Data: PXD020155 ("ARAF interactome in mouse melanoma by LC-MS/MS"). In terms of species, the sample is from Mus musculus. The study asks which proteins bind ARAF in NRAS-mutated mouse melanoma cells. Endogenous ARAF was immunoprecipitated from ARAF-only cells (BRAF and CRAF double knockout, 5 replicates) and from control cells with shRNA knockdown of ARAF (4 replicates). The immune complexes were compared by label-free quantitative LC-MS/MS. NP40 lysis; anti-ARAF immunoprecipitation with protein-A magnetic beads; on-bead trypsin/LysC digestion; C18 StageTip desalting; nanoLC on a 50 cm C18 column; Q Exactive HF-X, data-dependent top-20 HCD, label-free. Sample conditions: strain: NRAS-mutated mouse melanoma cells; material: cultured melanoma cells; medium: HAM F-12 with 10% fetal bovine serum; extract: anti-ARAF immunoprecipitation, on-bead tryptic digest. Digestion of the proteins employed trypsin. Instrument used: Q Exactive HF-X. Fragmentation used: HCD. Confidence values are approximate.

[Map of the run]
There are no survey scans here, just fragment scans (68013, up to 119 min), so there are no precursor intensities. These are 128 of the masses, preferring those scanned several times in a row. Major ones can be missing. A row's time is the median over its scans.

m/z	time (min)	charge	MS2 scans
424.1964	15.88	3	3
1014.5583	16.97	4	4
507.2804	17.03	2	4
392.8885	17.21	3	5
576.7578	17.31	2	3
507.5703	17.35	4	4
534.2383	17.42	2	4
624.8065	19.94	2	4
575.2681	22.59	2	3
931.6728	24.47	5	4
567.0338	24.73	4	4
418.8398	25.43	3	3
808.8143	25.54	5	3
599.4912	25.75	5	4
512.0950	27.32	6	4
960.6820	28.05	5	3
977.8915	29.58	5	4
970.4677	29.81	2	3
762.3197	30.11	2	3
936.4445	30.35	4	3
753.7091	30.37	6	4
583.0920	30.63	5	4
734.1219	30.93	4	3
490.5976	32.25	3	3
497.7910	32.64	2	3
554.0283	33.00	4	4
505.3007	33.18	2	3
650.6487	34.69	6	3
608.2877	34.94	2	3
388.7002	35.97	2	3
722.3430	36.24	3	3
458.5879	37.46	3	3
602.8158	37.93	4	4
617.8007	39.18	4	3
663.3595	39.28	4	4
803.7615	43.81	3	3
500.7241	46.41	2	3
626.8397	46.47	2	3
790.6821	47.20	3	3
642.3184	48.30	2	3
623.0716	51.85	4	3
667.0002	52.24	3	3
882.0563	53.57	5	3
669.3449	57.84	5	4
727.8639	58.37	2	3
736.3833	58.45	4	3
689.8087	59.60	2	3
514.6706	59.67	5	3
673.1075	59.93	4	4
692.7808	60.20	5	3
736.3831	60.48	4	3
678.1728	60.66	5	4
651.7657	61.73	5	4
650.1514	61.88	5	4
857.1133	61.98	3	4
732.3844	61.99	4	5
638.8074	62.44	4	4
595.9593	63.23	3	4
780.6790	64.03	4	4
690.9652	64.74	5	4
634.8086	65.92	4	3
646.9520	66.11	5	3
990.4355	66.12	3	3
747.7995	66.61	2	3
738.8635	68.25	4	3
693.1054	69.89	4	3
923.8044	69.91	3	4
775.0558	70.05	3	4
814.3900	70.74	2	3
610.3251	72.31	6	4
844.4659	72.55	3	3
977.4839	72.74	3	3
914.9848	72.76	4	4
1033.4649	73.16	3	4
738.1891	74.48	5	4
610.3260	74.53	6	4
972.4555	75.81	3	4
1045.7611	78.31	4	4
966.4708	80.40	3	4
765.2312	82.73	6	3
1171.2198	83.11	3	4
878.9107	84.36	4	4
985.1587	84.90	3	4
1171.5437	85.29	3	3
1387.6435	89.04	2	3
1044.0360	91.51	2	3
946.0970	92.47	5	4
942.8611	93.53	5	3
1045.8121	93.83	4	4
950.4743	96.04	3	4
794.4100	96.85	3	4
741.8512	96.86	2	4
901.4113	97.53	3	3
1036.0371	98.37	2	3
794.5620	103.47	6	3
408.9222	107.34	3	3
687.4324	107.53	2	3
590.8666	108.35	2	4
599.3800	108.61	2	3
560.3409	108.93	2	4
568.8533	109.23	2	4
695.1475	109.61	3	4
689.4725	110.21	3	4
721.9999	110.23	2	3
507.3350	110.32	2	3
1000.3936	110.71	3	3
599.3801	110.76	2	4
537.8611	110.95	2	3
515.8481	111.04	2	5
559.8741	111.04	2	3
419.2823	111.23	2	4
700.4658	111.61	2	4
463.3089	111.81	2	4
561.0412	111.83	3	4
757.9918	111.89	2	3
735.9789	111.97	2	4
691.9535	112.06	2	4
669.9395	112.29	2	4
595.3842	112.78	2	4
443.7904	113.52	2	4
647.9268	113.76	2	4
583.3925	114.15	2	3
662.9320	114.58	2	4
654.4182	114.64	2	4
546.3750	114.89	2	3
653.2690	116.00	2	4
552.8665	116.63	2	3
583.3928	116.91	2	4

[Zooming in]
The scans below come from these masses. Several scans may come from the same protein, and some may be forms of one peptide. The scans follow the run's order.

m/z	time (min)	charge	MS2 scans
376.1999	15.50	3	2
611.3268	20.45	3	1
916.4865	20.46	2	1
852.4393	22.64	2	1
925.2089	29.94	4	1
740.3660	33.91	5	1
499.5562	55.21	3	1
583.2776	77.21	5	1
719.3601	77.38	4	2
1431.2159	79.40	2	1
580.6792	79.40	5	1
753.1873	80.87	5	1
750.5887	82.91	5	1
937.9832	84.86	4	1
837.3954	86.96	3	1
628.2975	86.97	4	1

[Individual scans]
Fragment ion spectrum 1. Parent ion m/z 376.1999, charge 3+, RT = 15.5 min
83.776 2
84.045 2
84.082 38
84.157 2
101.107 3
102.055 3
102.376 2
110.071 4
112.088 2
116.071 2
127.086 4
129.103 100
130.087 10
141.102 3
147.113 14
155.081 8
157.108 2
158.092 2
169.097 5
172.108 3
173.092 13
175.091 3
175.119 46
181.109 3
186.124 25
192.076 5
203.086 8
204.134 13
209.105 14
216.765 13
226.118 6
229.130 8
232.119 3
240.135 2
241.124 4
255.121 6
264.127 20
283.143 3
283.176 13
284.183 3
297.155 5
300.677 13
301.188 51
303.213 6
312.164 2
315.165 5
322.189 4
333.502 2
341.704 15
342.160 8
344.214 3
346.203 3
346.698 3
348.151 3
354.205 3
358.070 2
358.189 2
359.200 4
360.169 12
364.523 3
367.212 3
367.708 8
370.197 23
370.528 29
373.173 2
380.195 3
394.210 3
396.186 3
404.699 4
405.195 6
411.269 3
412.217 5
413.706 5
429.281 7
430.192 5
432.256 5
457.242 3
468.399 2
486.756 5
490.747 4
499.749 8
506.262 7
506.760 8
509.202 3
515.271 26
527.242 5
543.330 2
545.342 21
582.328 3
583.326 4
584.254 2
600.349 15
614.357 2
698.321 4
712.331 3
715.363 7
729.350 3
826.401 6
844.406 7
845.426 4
What each peak is: immonium E-H2O (84.045), immonium K-NH3 (84.082), immonium K (101.107), immonium E (102.055), a2 (127.086), y1-H2O (129.103), y1-NH3 (130.087), y1 (147.113), b2 (155.081), y2-H2O (186.124), y2 (204.134), b5-H2O^2 (255.121), b5^2 (264.127), b3 (283.176), internal GKE-H2O (297.155), y6^2 (300.677), y3 (301.188), internal GKE (315.165), y7^2 (358.189), prec-H2O^3 (370.197), prec-NH3^3 (370.528), internal KED (373.173), b4-H2O (394.210), b8-H2O^2 (404.699), b8-NH3^2 (405.195), y4-H2O (411.269), b4 (412.217), b8^2 (413.706), y4 (429.281), internal GKED (430.192), y9^2 (486.756), b10^2 (490.747), y10-H2O^2 (506.262), y10-NH3^2 (506.760), y10^2 (515.271), b5 (527.242), y5 (543.330), y6-NH3 (583.326), y6 (600.349), b7 (698.321), y7 (715.363), b8 (826.401), y8 (844.406)
Peptide: PGKEDGNKPGK
Chance of being right: 0.99
Close rivals: none

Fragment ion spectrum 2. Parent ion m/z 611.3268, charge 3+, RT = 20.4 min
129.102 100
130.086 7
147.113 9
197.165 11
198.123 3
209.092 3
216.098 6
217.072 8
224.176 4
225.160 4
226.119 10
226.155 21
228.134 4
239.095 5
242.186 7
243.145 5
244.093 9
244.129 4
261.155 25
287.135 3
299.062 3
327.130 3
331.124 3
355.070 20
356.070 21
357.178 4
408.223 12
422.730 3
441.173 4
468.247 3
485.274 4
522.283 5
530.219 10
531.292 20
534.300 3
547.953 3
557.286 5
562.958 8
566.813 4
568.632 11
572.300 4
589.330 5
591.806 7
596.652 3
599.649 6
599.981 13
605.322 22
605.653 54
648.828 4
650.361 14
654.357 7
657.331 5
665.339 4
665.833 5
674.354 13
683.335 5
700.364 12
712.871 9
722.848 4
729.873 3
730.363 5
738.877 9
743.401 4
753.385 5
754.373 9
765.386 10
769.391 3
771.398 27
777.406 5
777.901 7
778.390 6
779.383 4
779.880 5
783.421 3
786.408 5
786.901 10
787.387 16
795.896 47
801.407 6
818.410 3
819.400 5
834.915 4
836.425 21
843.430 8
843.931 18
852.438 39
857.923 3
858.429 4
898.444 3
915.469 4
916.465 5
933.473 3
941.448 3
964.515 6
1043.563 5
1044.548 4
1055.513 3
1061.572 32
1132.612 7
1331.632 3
What each peak is: y1-H2O (129.102), y1-NH3 (130.086), y1 (147.113), internal SQ (216.098), b2-H2O (224.176), b2-NH3 (225.160), internal PK (226.155), internal LN (228.134), b2 (242.186), y2-H2O (243.145), internal NE (244.093), y2-NH3 (244.129), y2 (261.155), internal SQA (287.135), internal NES (331.124), internal LNE (357.178), y3 (408.223), b4-NH3 (468.247), b4 (485.274), y9-H2O^2 (522.283), y9^2 (531.292), b10^2 (534.300), y10^2 (566.813), b5 (572.300), b11^2 (591.806), prec-H2O^3 (605.322), prec-NH3^3 (605.653), b12^2 (648.828), y5 (650.361), internal PKADNK (654.357), y12-H2O^2 (665.339), y12-NH3^2 (665.833), y12^2 (674.354), b6-NH3 (683.335), b6 (700.364), b13^2 (712.871), y13-H2O^2 (729.873), y13-NH3^2 (730.363), y13^2 (738.877), a7 (743.401), b7-H2O (753.385), b7-NH3 (754.373), y6 (765.386), b7 (771.398), b14-H2O^2 (777.406), b14-NH3^2 (777.901), b14^2 (786.408), y14-H2O^2 (786.901), y14-NH3^2 (787.387), y14^2 (795.896), y7-H2O (818.410), y7-NH3 (819.400), b15-NH3^2 (834.915), y7 (836.425), b15^2 (843.430), y15-NH3^2 (843.931), y15^2 (852.438), y8 (964.515), y9-H2O (1043.563), y9-NH3 (1044.548), y9 (1061.572), y10 (1132.612)
Peptide: KLNESQAPKADNKFNK
Chance of being right: 0.75
Close rivals: something unlisted, probability 0.25

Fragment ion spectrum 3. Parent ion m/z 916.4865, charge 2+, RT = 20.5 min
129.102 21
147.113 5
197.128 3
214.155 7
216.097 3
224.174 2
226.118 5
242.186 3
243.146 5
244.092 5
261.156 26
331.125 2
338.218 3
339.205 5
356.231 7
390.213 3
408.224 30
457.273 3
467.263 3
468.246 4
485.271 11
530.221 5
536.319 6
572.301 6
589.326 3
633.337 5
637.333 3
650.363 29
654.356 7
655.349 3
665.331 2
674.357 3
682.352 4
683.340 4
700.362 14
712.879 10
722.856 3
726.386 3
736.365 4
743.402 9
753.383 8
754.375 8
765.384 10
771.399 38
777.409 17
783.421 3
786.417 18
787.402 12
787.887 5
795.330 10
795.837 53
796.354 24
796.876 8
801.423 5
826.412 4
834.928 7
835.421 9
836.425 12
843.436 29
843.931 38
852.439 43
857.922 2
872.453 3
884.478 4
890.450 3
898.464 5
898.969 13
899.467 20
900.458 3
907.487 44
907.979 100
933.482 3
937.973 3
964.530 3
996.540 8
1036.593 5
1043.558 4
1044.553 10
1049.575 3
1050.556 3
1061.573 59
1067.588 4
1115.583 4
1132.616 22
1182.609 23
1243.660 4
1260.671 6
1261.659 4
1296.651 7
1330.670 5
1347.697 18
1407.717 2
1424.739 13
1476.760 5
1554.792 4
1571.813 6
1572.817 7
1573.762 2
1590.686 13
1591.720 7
What each peak is: y1-H2O (129.102), y1 (147.113), internal SQ (216.097), b2-H2O (224.174), b2 (242.186), y2-H2O (243.146), internal NE (244.092), y2 (261.156), internal NES (331.125), b3-H2O (338.218), b3-NH3 (339.205), b3 (356.231), y3-H2O (390.213), y3 (408.224), b4-H2O (467.263), b4-NH3 (468.246), b4 (485.271), y4 (536.319), b5 (572.301), y5-NH3 (633.337), y5 (650.363), internal PKADNK (654.356), y12^2 (674.357), b6-H2O (682.352), b6-NH3 (683.340), b6 (700.362), b13^2 (712.879), a7 (743.402), b7-H2O (753.383), b7-NH3 (754.375), y6 (765.384), b7 (771.399), b14-H2O^2 (777.409), b14^2 (786.417), b15-NH3^2 (834.928), y7 (836.425), b15^2 (843.436), y15-NH3^2 (843.931), y15^2 (852.439), prec-H2O^2 (907.487), prec-NH3^2 (907.979), y8 (964.530), b9 (996.540), y9-H2O (1043.558), y9-NH3 (1044.553), b10-H2O (1049.575), b10-NH3 (1050.556), y9 (1061.573), b10 (1067.588), y10-NH3 (1115.583), y10 (1132.616), b11 (1182.609), y11-NH3 (1243.660), y11 (1260.671), b12 (1296.651), y12-NH3 (1330.670), y12 (1347.697), b13-NH3 (1407.717), b13 (1424.739), y13 (1476.760), b14-NH3 (1554.792), b14 (1571.813), b14 13C (1572.817), y14-NH3 (1573.762)
Peptide: KLNESQAPKADNKFNK
Chance of being right: 0.75
Close rivals: something unlisted, probability 0.25

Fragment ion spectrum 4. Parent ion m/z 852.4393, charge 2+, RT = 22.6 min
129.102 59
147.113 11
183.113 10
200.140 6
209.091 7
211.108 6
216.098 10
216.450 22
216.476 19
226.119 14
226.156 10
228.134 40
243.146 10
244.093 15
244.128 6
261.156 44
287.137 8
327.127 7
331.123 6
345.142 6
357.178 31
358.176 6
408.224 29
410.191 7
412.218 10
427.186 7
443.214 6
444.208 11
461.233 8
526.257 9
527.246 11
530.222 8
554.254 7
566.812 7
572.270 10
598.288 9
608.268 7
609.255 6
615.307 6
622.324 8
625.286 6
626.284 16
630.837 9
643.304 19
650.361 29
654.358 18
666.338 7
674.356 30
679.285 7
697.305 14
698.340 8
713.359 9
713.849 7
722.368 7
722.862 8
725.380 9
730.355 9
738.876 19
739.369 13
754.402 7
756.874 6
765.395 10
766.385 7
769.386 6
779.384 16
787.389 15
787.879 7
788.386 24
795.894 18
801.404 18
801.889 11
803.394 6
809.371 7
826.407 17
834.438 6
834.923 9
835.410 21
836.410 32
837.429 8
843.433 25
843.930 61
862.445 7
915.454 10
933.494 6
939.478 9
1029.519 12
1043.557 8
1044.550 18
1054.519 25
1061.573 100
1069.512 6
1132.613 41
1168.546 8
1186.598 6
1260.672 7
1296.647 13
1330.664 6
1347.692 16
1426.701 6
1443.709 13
What each peak is: y1-H2O (129.102), y1 (147.113), a2 (200.140), b2-NH3 (211.108), internal SQ (216.098), internal PK (226.156), b2 (228.134), y2-H2O (243.146), internal NE (244.093), y2-NH3 (244.128), y2 (261.156), internal SQA (287.137), internal NES (331.123), internal ESQ (345.142), b3 (357.178), y3 (408.224), internal PKAD (412.218), b4-NH3 (427.186), b4 (444.208), b5-H2O (554.254), y10^2 (566.812), b5 (572.270), a6 (615.307), y11-NH3^2 (622.324), b6-H2O (625.286), b6-NH3 (626.284), y11^2 (630.837), b6 (643.304), y5 (650.361), internal PKADNK (654.358), y12^2 (674.356), b13-H2O^2 (713.359), b13-NH3^2 (713.849), b13^2 (722.368), y13-NH3^2 (730.355), y13^2 (738.876), y6 (765.395), b14^2 (779.384), y14-NH3^2 (787.389), y14^2 (795.894), y7 (836.410), prec-H2O^2 (843.433), prec-NH3^2 (843.930), b9 (939.478), y9-H2O (1043.557), y9-NH3 (1044.550), b10 (1054.519), y9 (1061.573), y10 (1132.613), b11 (1168.546), y11 (1260.672), b12 (1296.647), y12-NH3 (1330.664), y12 (1347.692), b13-NH3 (1426.701), b13 (1443.709)
Peptide: LNESQAPKADNKFNK
Chance of being right: 0.99
Close rivals: none

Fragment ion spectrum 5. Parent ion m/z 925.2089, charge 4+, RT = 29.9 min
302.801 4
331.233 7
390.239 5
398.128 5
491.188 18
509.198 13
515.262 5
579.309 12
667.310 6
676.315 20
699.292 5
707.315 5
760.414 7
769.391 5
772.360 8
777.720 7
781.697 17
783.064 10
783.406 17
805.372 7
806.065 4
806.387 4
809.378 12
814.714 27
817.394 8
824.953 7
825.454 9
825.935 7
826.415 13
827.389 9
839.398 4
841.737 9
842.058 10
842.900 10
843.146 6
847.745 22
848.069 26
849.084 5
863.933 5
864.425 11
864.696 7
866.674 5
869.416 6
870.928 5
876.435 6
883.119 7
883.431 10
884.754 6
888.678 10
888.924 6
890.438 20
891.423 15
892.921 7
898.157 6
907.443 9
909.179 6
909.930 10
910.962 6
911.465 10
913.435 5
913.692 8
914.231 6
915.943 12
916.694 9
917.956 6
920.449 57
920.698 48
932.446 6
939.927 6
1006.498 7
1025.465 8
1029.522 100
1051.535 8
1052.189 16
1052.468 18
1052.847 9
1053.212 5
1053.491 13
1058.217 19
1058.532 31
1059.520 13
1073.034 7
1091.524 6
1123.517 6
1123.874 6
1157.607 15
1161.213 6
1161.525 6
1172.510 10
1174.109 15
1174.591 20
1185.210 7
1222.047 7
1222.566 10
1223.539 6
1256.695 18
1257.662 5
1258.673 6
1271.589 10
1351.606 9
What each peak is: y3 (331.233), b5-H2O (509.198), y10^2 (515.262), y11^2 (579.309), y7 (760.414), b23^3 (781.697), b8 (809.378), b24^3 (814.714), y16^2 (824.953), y24^3 (825.454), b25^3 (847.745), b26^3 (890.438), prec-H2O^4 (920.698), b18^2 (939.927), y29^3 (1006.498), b20^2 (1025.465), y10 (1029.522), y11 (1157.607), y12 (1256.695)
Peptide: EDGN(-17.03)KPGKEDGNKPGKEDGNGVHVVKPGDTVNDIAK
Chance of being right: 0.15
Close rivals: EDGNKPGKEDGN(-17.03)KPGKEDGNGVHVVKPGDTVNDIAK, probability 0.15; something unlisted, probability 0.70
The fragments leave the site open.

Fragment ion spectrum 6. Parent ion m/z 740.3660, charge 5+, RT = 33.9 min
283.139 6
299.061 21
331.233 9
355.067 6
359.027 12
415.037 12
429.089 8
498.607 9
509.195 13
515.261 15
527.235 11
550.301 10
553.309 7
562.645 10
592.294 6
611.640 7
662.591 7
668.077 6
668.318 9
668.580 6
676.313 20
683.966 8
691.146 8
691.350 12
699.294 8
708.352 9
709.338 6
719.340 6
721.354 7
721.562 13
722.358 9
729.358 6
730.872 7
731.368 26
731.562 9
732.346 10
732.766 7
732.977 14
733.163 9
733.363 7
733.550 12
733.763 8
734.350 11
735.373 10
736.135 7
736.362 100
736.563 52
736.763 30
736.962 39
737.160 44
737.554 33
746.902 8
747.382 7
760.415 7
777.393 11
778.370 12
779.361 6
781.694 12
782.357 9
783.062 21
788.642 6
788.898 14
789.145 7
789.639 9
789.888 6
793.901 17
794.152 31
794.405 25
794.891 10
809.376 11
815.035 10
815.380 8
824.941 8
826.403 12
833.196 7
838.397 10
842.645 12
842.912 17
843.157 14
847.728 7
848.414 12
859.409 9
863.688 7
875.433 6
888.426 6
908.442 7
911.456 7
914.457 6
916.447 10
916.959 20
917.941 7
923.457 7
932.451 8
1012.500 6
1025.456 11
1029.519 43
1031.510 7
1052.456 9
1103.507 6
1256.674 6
What each peak is: internal GN(-17.03)K (283.139), y3 (331.233), b5-H2O (509.195), y10^2 (515.261), b10^2 (527.235), y16^3 (550.301), b20^3 (683.966), y21^3 (731.368), prec-H2O^5 (736.763), prec-NH3^5 (736.962), prec-NH3^5 13C (737.160), y14^2 (746.902), y7 (760.415), b23^3 (781.694), b8 (809.376), y16^2 (824.941), b25^3 (847.728), y8 (875.433), y9-H2O (914.457), y9 (932.451), y10-NH3 (1012.500), b20^2 (1025.456), y10 (1029.519), b22^2 (1103.507), y12 (1256.674)
Peptide: EDGN(-17.03)KPGKEDGNKPGKEDGNGVHVVKPGDTVNDIAK
Chance of being right: 0.20
Close rivals: EDGNKPGKEDGN(-17.03)KPGKEDGNGVHVVKPGDTVNDIAK, probability 0.10; EDGNKPGKEDGNKPGKEDGN(-17.03)GVHVVKPGDTVNDIAK, probability 0.10; something unlisted, probability 0.60
The fragments leave the site open.

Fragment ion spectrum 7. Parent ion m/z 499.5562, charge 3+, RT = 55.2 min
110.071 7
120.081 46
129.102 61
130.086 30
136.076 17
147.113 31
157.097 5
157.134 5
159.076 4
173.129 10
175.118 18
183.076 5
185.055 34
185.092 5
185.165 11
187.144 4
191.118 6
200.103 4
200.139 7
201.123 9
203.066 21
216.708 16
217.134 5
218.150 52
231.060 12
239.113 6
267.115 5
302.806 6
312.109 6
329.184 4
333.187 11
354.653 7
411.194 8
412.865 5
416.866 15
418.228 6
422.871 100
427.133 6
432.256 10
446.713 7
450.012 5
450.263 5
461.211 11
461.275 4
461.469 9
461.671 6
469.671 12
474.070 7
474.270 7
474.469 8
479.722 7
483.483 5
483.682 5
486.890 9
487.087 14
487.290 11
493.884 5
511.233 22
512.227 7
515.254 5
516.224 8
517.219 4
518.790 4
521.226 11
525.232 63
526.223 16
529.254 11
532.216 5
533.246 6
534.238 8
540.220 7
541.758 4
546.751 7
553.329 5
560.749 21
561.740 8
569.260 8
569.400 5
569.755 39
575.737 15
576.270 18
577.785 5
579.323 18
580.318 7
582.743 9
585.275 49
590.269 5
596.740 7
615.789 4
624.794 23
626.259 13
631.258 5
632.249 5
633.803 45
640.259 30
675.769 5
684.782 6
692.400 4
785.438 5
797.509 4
What each peak is: y1-H2O (129.102), y1-NH3 (130.086), y1 (147.113), y2-H2O (200.139), y2-NH3 (201.123), a2 (203.066), y2 (218.150), b2 (231.060), y12^3 (422.871), y13^3 (461.211), prec-NH3^3 (493.884), y10-NH3^2 (533.246), y10^2 (541.758), y5 (569.260), y11-H2O^2 (576.270), y11^2 (585.275), y12-H2O^2 (624.794), y12^2 (633.803)
Peptide: DDPSQSANLLAEAK with a calcium ion in place of two protons (+37.947 Da) (unlocalised)
Chance of being right: 0.40
Close rivals: something unlisted, probability 0.60

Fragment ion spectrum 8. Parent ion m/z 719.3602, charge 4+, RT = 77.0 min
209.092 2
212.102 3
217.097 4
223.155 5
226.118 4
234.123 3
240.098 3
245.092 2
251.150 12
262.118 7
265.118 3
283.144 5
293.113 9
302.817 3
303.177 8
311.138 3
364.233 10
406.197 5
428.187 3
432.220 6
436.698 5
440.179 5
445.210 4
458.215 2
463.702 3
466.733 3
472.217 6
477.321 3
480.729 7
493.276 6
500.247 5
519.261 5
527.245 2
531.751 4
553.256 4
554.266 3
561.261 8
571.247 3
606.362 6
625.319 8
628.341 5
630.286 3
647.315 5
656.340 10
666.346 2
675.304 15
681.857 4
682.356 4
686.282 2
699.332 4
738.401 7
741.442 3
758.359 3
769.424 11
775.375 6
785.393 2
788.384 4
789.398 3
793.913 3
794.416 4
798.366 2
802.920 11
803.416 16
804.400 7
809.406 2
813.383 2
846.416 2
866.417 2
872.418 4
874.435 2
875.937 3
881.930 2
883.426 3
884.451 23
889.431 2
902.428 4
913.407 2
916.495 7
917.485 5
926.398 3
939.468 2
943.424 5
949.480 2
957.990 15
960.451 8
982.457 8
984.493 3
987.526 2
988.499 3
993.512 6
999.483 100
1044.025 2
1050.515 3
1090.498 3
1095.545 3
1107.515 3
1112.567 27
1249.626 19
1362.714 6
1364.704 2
What each peak is: internal PN (212.102), internal LH-CO (223.155), a2 (234.123), b2-NH3 (245.092), internal LH (251.150), b2 (262.118), internal YE-CO (265.118), internal FY-CO (283.144), internal YE (293.113), y2 (303.177), internal FY (311.138), internal ILH (364.233), internal YEI (406.197), y3 (432.220), b7-NH3^2 (436.698), internal FYE (440.179), b7^2 (445.210), b8-NH3^2 (472.217), internal ILHL (477.321), b8^2 (480.729), internal EILH (493.276), y8^2 (500.247), b4 (519.261), b9^2 (554.266), y4 (561.261), y10^2 (625.319), b5-NH3 (630.286), b5 (647.315), y5 (675.304), y11^2 (681.857), y11^2 13C (682.356), y12^2 (738.401), b6 (775.375), y6 (788.384), y13-H2O^2 (793.913), y13-NH3^2 (794.416), y13^2 (802.920), y13^2 13C (803.416), b13-H2O^2 (804.400), y14-NH3^2 (875.937), b14^2 (881.930), y14^2 (884.451), y7 (902.428), b8-NH3 (943.424), y15-NH3^2 (949.480), y15^2 (957.990), b8 (960.451), y8-NH3 (982.457), y16-H2O^2 (984.493), y16^2 (993.512), y8 (999.483), b17^2 (1044.025), y17^2 (1050.515), b9-NH3 (1090.498), y9-NH3 (1095.545), b9 (1107.515), y9 (1112.567), y10 (1249.626), y11 (1362.714)
Peptide: FNKEQQNAFYEILHLPNLNEEQR
Chance of being right: 0.99
Close rivals: none

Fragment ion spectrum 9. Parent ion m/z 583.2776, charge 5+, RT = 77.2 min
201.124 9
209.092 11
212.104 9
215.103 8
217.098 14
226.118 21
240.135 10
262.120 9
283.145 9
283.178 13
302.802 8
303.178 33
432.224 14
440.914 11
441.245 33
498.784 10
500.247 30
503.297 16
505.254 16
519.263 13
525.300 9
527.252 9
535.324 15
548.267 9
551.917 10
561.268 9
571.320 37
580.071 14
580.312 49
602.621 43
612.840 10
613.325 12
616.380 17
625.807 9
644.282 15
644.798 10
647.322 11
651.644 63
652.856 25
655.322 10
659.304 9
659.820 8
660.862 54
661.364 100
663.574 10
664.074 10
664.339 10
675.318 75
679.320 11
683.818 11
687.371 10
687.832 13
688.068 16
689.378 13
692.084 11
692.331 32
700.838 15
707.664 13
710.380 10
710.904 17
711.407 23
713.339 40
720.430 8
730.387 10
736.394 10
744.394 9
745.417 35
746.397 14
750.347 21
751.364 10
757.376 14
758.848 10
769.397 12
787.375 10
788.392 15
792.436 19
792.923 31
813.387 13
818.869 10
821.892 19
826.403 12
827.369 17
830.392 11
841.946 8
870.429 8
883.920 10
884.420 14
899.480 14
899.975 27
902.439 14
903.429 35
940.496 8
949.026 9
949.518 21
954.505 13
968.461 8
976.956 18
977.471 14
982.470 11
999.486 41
What each peak is: none made
Peptide: no peptide assigned

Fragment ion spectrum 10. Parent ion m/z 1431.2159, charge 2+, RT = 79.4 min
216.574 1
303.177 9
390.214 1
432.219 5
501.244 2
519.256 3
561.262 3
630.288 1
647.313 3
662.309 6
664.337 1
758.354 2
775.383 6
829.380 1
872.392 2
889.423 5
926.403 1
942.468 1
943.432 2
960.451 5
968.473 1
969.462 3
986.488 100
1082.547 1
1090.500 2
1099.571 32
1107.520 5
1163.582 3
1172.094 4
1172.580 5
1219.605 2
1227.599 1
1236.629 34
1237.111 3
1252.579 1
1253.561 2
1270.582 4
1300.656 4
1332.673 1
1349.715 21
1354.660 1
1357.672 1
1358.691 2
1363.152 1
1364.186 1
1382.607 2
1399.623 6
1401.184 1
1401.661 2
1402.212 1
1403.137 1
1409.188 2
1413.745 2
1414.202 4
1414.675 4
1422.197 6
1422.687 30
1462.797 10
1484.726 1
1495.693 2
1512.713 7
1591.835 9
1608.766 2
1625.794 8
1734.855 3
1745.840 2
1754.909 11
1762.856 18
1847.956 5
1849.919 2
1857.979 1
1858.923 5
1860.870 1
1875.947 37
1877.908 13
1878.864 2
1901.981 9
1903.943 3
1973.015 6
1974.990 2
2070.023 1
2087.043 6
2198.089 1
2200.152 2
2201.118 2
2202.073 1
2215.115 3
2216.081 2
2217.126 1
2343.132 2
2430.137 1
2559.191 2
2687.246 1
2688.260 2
What each peak is: y2 (303.177), b3 (390.214), y3 (432.219), b4-H2O (501.244), b4 (519.256), y4 (561.262), b5-NH3 (630.288), b5 (647.313), y5 (662.309), b6-NH3 (758.354), b7-NH3 (872.392), b7 (889.423), b8-NH3 (943.432), b8 (960.451), y8-H2O (968.473), y8-NH3 (969.462), y8 (986.488), y9-NH3 (1082.547), b9-NH3 (1090.500), y9 (1099.571), b9 (1107.520), y19-NH3^2 (1163.582), y19^2 (1172.094), y10-NH3 (1219.605), y20-H2O^2 (1227.599), y10 (1236.629), b10-H2O (1252.579), b10-NH3 (1253.561), b10 (1270.582), y21^2 (1300.656), y11-NH3 (1332.673), y11 (1349.715), y22^2 (1357.672), b11-NH3 (1382.607), b11 (1399.623), prec-H2O^2 (1422.197), prec-NH3^2 (1422.687), y12 (1462.797), b12-NH3 (1495.693), b12 (1512.713), y13 (1591.835), b13-NH3 (1608.766), b13 (1625.794), a14 (1734.855), b14-NH3 (1745.840), y14 (1754.909), b14 (1762.856), b15-NH3 (1858.923), b15 (1875.947), y15 (1901.981), b17-NH3 (2070.023), b17 (2087.043), y18-NH3 (2198.089), y18 (2215.115)
Peptide: FNKEQQNAFYEILHLPNLTEEQR
Chance of being right: 0.99
Close rivals: none

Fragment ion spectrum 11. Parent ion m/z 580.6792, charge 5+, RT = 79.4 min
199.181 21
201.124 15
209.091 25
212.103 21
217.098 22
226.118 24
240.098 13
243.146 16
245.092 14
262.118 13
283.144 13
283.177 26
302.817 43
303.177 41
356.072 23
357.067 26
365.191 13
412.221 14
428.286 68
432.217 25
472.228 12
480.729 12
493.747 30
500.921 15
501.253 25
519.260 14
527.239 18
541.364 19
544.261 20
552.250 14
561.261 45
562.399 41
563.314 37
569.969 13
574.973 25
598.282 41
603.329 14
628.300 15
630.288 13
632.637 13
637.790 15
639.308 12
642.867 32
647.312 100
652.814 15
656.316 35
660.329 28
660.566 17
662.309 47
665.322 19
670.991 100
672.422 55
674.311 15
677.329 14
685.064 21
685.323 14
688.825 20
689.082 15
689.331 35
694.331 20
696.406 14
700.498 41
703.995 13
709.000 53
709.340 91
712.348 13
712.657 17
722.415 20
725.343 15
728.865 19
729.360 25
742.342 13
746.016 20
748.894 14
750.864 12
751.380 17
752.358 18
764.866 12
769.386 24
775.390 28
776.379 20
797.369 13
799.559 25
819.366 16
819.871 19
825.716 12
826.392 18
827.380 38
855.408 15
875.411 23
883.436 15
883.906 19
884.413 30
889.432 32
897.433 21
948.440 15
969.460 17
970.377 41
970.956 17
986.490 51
What each peak is: none made
Peptide: none found

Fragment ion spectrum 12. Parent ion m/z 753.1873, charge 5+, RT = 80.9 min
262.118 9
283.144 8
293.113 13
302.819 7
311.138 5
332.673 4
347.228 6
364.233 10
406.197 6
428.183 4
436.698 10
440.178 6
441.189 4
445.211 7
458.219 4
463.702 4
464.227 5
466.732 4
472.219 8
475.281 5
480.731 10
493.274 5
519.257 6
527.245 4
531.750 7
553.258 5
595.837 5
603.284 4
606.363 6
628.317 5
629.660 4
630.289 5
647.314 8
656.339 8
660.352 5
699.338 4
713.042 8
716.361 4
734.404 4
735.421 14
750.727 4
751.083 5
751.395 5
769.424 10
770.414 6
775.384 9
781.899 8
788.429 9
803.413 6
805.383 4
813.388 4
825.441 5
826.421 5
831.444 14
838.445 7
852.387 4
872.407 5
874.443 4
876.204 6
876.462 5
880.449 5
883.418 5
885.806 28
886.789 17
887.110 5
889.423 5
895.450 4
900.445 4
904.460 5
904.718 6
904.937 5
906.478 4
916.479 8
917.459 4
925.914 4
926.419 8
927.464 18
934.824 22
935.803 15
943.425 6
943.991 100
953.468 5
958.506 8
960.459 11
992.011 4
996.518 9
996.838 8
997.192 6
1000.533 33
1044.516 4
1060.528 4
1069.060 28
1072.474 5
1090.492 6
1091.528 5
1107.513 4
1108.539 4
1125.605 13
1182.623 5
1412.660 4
Relative to scan 8, the neutral mass is about 887.49 Da heavier. The peaks in common include scan 8's b2, b4, b5, b6, b7^2, b8, b8^2 and b9. Shifted by that mass, divided by the ion's charge: that scan's y8^2 to 943.991 (y16^2 here), y10^2 to 1069.060 (y18^2 here), y11^2 to 1125.605 (y19^2 here).
What each peak is: b2 (262.118), internal FY-CO (283.144), internal YE (293.113), internal FY (311.138), y3 (347.228), internal ILH (364.233), internal YEI (406.197), b7-NH3^2 (436.698), internal FYE (440.178), b7^2 (445.211), b8-NH3^2 (472.219), y4 (475.281), b8^2 (480.731), internal EILH (493.274), b4 (519.257), y10^2 (595.837), y16^3 (629.660), b5-NH3 (630.289), b5 (647.314), y11^2 (660.352), y18^3 (713.042), y12-NH3^2 (716.361), y19^3 (750.727), b6 (775.384), y13^2 (781.899), y20^3 (788.429), b13^2 (813.388), y21^3 (831.444), y14^2 (838.445), y22^3 (885.806), b7 (889.423), y15^2 (895.450), y23^3 (934.824), b8-NH3 (943.425), y16^2 (943.991), y24^3 (958.506), b8 (960.459), y17-NH3^2 (992.011), y25^3 (996.518), y17^2 (1000.533), y18^2 (1069.060), b9-NH3 (1090.492), b9 (1107.513), y19^2 (1125.605)
Peptide: FNKEQQNAFYEILHLPNLNEEQRNGFIQSLK
Chance of being right: 0.99
Close rivals: none

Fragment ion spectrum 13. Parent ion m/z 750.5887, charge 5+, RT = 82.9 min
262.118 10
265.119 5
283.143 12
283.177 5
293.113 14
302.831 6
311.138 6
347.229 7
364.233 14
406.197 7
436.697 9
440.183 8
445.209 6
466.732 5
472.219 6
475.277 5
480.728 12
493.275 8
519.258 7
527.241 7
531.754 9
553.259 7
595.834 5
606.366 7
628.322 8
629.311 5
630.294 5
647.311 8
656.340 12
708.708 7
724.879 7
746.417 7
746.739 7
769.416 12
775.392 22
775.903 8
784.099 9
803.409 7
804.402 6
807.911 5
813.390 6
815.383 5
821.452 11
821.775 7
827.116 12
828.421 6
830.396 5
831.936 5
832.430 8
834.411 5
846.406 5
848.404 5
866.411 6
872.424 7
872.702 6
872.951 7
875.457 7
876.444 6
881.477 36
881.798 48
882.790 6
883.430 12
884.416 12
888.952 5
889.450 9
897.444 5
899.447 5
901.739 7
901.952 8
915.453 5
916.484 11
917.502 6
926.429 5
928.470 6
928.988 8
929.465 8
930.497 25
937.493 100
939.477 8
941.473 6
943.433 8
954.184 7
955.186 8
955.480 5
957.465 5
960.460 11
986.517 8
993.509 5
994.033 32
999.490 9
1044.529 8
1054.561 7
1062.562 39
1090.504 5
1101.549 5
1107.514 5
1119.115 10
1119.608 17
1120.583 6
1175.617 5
Compared with scan 10, the neutral mass is about 887.49 Da heavier. The peaks in common include scan 10's b4, b5, b8 and b9.
What each peak is: b2 (262.118), internal YE-CO (265.119), internal FY-CO (283.143), internal YE (293.113), internal FY (311.138), y3 (347.229), internal ILH (364.233), internal YEI (406.197), b7-NH3^2 (436.697), internal FYE (440.183), b7^2 (445.209), b8-NH3^2 (472.219), b8^2 (480.728), internal EILH (493.275), b4 (519.258), y10^2 (595.834), b5-H2O (629.311), b5-NH3 (630.294), b5 (647.311), y18^3 (708.708), y12^2 (724.879), y19^3 (746.417), y13^2 (775.392), y20^3 (784.099), b13-H2O^2 (804.402), b13^2 (813.390), y21^3 (827.116), y14^2 (831.936), y14^2 13C (832.430), y22^3 (881.477), y15^2 (888.952), y15^2 13C (889.450), y16-H2O^2 (928.470), y16-NH3^2 (928.988), b15-H2O^2 (929.465), y23^3 (930.497), y16^2 (937.493), b8-NH3 (943.433), y24^3 (954.184), b8 (960.460), y17^2 (994.033), y18^2 (1062.562), b9-NH3 (1090.504), b9 (1107.514), y19^2 (1119.115), y19^2 13C (1119.608), y28^3 (1120.583)
Peptide: FNKEQQNAFYEILHLPNLTEEQRNGFIQSLK
Chance of being right: 0.99
Close rivals: none

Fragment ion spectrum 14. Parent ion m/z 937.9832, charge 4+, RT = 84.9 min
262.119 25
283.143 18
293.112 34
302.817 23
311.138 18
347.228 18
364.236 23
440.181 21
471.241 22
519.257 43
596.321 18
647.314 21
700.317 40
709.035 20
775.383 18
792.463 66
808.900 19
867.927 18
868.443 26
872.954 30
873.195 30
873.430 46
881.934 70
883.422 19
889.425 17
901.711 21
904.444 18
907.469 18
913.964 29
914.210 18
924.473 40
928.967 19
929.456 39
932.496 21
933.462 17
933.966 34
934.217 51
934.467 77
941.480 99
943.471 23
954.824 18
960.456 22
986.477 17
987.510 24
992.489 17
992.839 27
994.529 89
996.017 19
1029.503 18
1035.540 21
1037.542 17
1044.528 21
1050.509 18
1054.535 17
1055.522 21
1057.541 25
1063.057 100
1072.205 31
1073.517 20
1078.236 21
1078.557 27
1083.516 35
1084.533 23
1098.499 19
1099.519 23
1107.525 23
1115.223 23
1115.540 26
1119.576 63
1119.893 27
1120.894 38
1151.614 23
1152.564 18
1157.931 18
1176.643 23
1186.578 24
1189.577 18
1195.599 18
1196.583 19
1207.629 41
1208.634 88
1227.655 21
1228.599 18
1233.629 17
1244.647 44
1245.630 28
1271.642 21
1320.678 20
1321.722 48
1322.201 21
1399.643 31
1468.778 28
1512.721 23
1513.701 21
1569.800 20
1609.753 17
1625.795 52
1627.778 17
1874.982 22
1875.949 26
Same neutral mass as scan 13, in a different charge state, but 2 min later. Recurring here: that scan's b2, b4, b5, b8, b9 and y3.
What each peak is: b2 (262.119), y3 (347.228), internal ILH (364.236), internal FYE (440.181), b4 (519.257), b5 (647.314), b11^2 (700.317), b6 (775.383), y7 (792.463), b14-NH3^2 (873.430), b14^2 (881.934), b7 (889.425), y16-NH3^2 (928.967), b15-H2O^2 (929.456), b8 (960.456), b24^3 (986.477), b26^3 (1054.535), b9 (1107.525), y22^2 (1321.722), b11 (1399.643), b12 (1512.721), b13 (1625.795), b15 (1875.949)
Peptide: FNKEQQNAFYEILHLPNLTEEQRNGFIQSLK
Chance of being right: 0.99
Close rivals: none

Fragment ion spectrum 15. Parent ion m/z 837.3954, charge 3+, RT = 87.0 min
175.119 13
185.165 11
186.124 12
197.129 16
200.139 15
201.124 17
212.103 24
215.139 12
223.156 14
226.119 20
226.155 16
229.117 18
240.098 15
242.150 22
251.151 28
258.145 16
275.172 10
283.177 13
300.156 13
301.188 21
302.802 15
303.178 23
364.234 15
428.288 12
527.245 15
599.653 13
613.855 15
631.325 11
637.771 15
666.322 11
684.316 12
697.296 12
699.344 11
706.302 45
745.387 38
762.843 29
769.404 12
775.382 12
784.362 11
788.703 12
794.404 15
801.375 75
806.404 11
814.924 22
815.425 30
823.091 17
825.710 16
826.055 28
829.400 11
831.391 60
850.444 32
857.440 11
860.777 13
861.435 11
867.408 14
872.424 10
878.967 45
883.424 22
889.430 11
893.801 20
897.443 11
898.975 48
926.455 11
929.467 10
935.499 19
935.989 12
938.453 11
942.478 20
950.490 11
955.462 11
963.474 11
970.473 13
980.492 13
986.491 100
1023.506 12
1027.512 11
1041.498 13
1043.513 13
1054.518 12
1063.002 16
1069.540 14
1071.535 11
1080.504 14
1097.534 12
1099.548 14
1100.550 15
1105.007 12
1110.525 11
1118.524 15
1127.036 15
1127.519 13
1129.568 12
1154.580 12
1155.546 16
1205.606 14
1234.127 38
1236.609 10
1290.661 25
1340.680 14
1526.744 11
Against scan 10, this peptide measures about 351.25 Da lighter. The peaks in common include scan 10's y2, y8, y9 and y10.
What each peak is: y1 (175.119), b2-H2O (240.098), y2 (303.178), internal ILH (364.234), internal PNLTEE (684.316), b11-H2O^2 (697.296), b11^2 (706.302), b12^2 (762.843), y6 (775.382), y13-H2O^2 (806.404), prec-H2O^3 (831.391), y7-NH3 (872.424), y7 (889.430), y15^2 (970.473), y8 (986.491), y17^2 (1063.002), y9 (1099.548), y9 13C (1100.550), y18-NH3^2 (1118.524), y18^2 (1127.036), y10 (1236.609)
Peptide: EQQNAFYEILHLPNLTEEQR with a potassium ion in place of a proton (+37.956 Da) (unlocalised)
Chance of being right: 0.90
Close rivals: none

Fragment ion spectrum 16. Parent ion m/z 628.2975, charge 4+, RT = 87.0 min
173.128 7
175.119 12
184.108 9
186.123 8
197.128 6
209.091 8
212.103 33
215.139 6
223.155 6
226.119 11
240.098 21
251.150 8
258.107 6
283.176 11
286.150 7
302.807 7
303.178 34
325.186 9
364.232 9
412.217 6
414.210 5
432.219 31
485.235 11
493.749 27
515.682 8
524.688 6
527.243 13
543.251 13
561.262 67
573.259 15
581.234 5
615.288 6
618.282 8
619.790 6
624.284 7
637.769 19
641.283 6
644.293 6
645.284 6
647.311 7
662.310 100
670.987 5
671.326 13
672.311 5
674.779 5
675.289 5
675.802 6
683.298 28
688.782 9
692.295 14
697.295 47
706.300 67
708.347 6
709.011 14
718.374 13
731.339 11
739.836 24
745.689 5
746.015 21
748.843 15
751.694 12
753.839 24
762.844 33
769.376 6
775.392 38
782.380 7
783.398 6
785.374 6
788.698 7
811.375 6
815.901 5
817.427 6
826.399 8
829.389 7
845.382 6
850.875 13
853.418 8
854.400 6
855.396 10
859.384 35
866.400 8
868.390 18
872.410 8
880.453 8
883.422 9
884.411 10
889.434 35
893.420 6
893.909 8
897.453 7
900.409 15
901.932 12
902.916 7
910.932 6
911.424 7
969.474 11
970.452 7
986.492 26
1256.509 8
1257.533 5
The same neutral mass as scan 15, in a different charge state and at about the same time. Shared peaks include scan 15's b11^2, b12^2, y1, y2, y6, y7, y8 and y15^2.
What each peak is: y1 (175.119), internal PN-CO (184.108), internal LT-H2O (197.128), internal PN (212.103), internal LT (215.139), internal LH-CO (223.155), b2-H2O (240.098), internal LH (251.150), b2 (258.107), y2-NH3 (286.150), y2 (303.178), internal LPN (325.186), internal ILH (364.232), y3-H2O (414.210), y3 (432.219), y8-NH3^2 (485.235), y8^2 (493.749), y4-H2O (543.251), y4 (561.262), y5-H2O (644.293), y5-NH3 (645.284), y15^3 (647.311), y5 (662.310), y16^3 (670.987), b11-H2O^2 (697.295), b11^2 (706.300), y17^3 (709.011), y18^3 (751.694), b12-H2O^2 (753.839), b12^2 (762.844), y6 (775.392), b13^2 (811.375), b14-H2O^2 (859.384), b14^2 (868.390), y7-NH3 (872.410), y7 (889.434), y8-NH3 (969.474), y15^2 (970.452), y8 (986.492), b10-NH3 (1257.533)
Peptide: EQQNAFYEILHLPNLTEEQR, carrying a potassium ion in place of a proton (+37.956 Da) at an undetermined site
Chance of being right: 0.90
Close rivals: none

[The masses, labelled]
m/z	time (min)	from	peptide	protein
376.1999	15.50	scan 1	PGKEDGNKPGK	spa of Staphylococcus aureus, a contaminant
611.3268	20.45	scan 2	KLNESQAPKADNKFNK (uncertain)	spa of Staphylococcus aureus, a contaminant, if the peptide is right
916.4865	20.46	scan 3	KLNESQAPKADNKFNK (uncertain)	spa of Staphylococcus aureus, a contaminant, if the peptide is right
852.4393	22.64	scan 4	LNESQAPKADNKFNK	spa of Staphylococcus aureus, a contaminant
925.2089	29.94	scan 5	EDGN(-17.03)KPGKEDGNKPGKEDGNGVHVVKPGDTVNDIAK (only a guess)	spa of Staphylococcus aureus, a contaminant, if the peptide is right
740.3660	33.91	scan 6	EDGN(-17.03)KPGKEDGNKPGKEDGNGVHVVKPGDTVNDIAK (only a guess)	spa of Staphylococcus aureus, a contaminant, if the peptide is right
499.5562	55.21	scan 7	DDPSQSANLLAEAK with a calcium ion in place of two protons (+37.947 Da) (unlocalised) (only a guess)	spa of Staphylococcus aureus, a contaminant, if the peptide is right
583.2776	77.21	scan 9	unknown	-
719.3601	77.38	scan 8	FNKEQQNAFYEILHLPNLNEEQR	spa of Staphylococcus aureus, a contaminant
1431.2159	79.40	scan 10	FNKEQQNAFYEILHLPNLTEEQR	spa of Staphylococcus aureus, a contaminant
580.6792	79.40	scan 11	unknown	-
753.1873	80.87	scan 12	FNKEQQNAFYEILHLPNLNEEQRNGFIQSLK	spa of Staphylococcus aureus, a contaminant
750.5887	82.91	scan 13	FNKEQQNAFYEILHLPNLTEEQRNGFIQSLK	spa of Staphylococcus aureus, a contaminant
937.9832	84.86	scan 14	FNKEQQNAFYEILHLPNLTEEQRNGFIQSLK	spa of Staphylococcus aureus, a contaminant
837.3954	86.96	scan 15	EQQNAFYEILHLPNLTEEQR with a potassium ion in place of a proton (+37.956 Da) (unlocalised)	spa of Staphylococcus aureus, a contaminant
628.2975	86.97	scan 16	EQQNAFYEILHLPNLTEEQR with a potassium ion in place of a proton (+37.956 Da); the site is not settled	spa of Staphylococcus aureus, a contaminant

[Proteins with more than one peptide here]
- Scans 1, 4, 8, 10, 12, 13, 14, 15 and 16: 7 peptides of Immunoglobulin G-binding protein A (spa, P38507, Staphylococcus aureus), a common contaminant. These scans cover residues 204-246, 274-304 and 334-344 of its 508 residues. Scans 2, 3, 5, 6 and 7 may belong here too.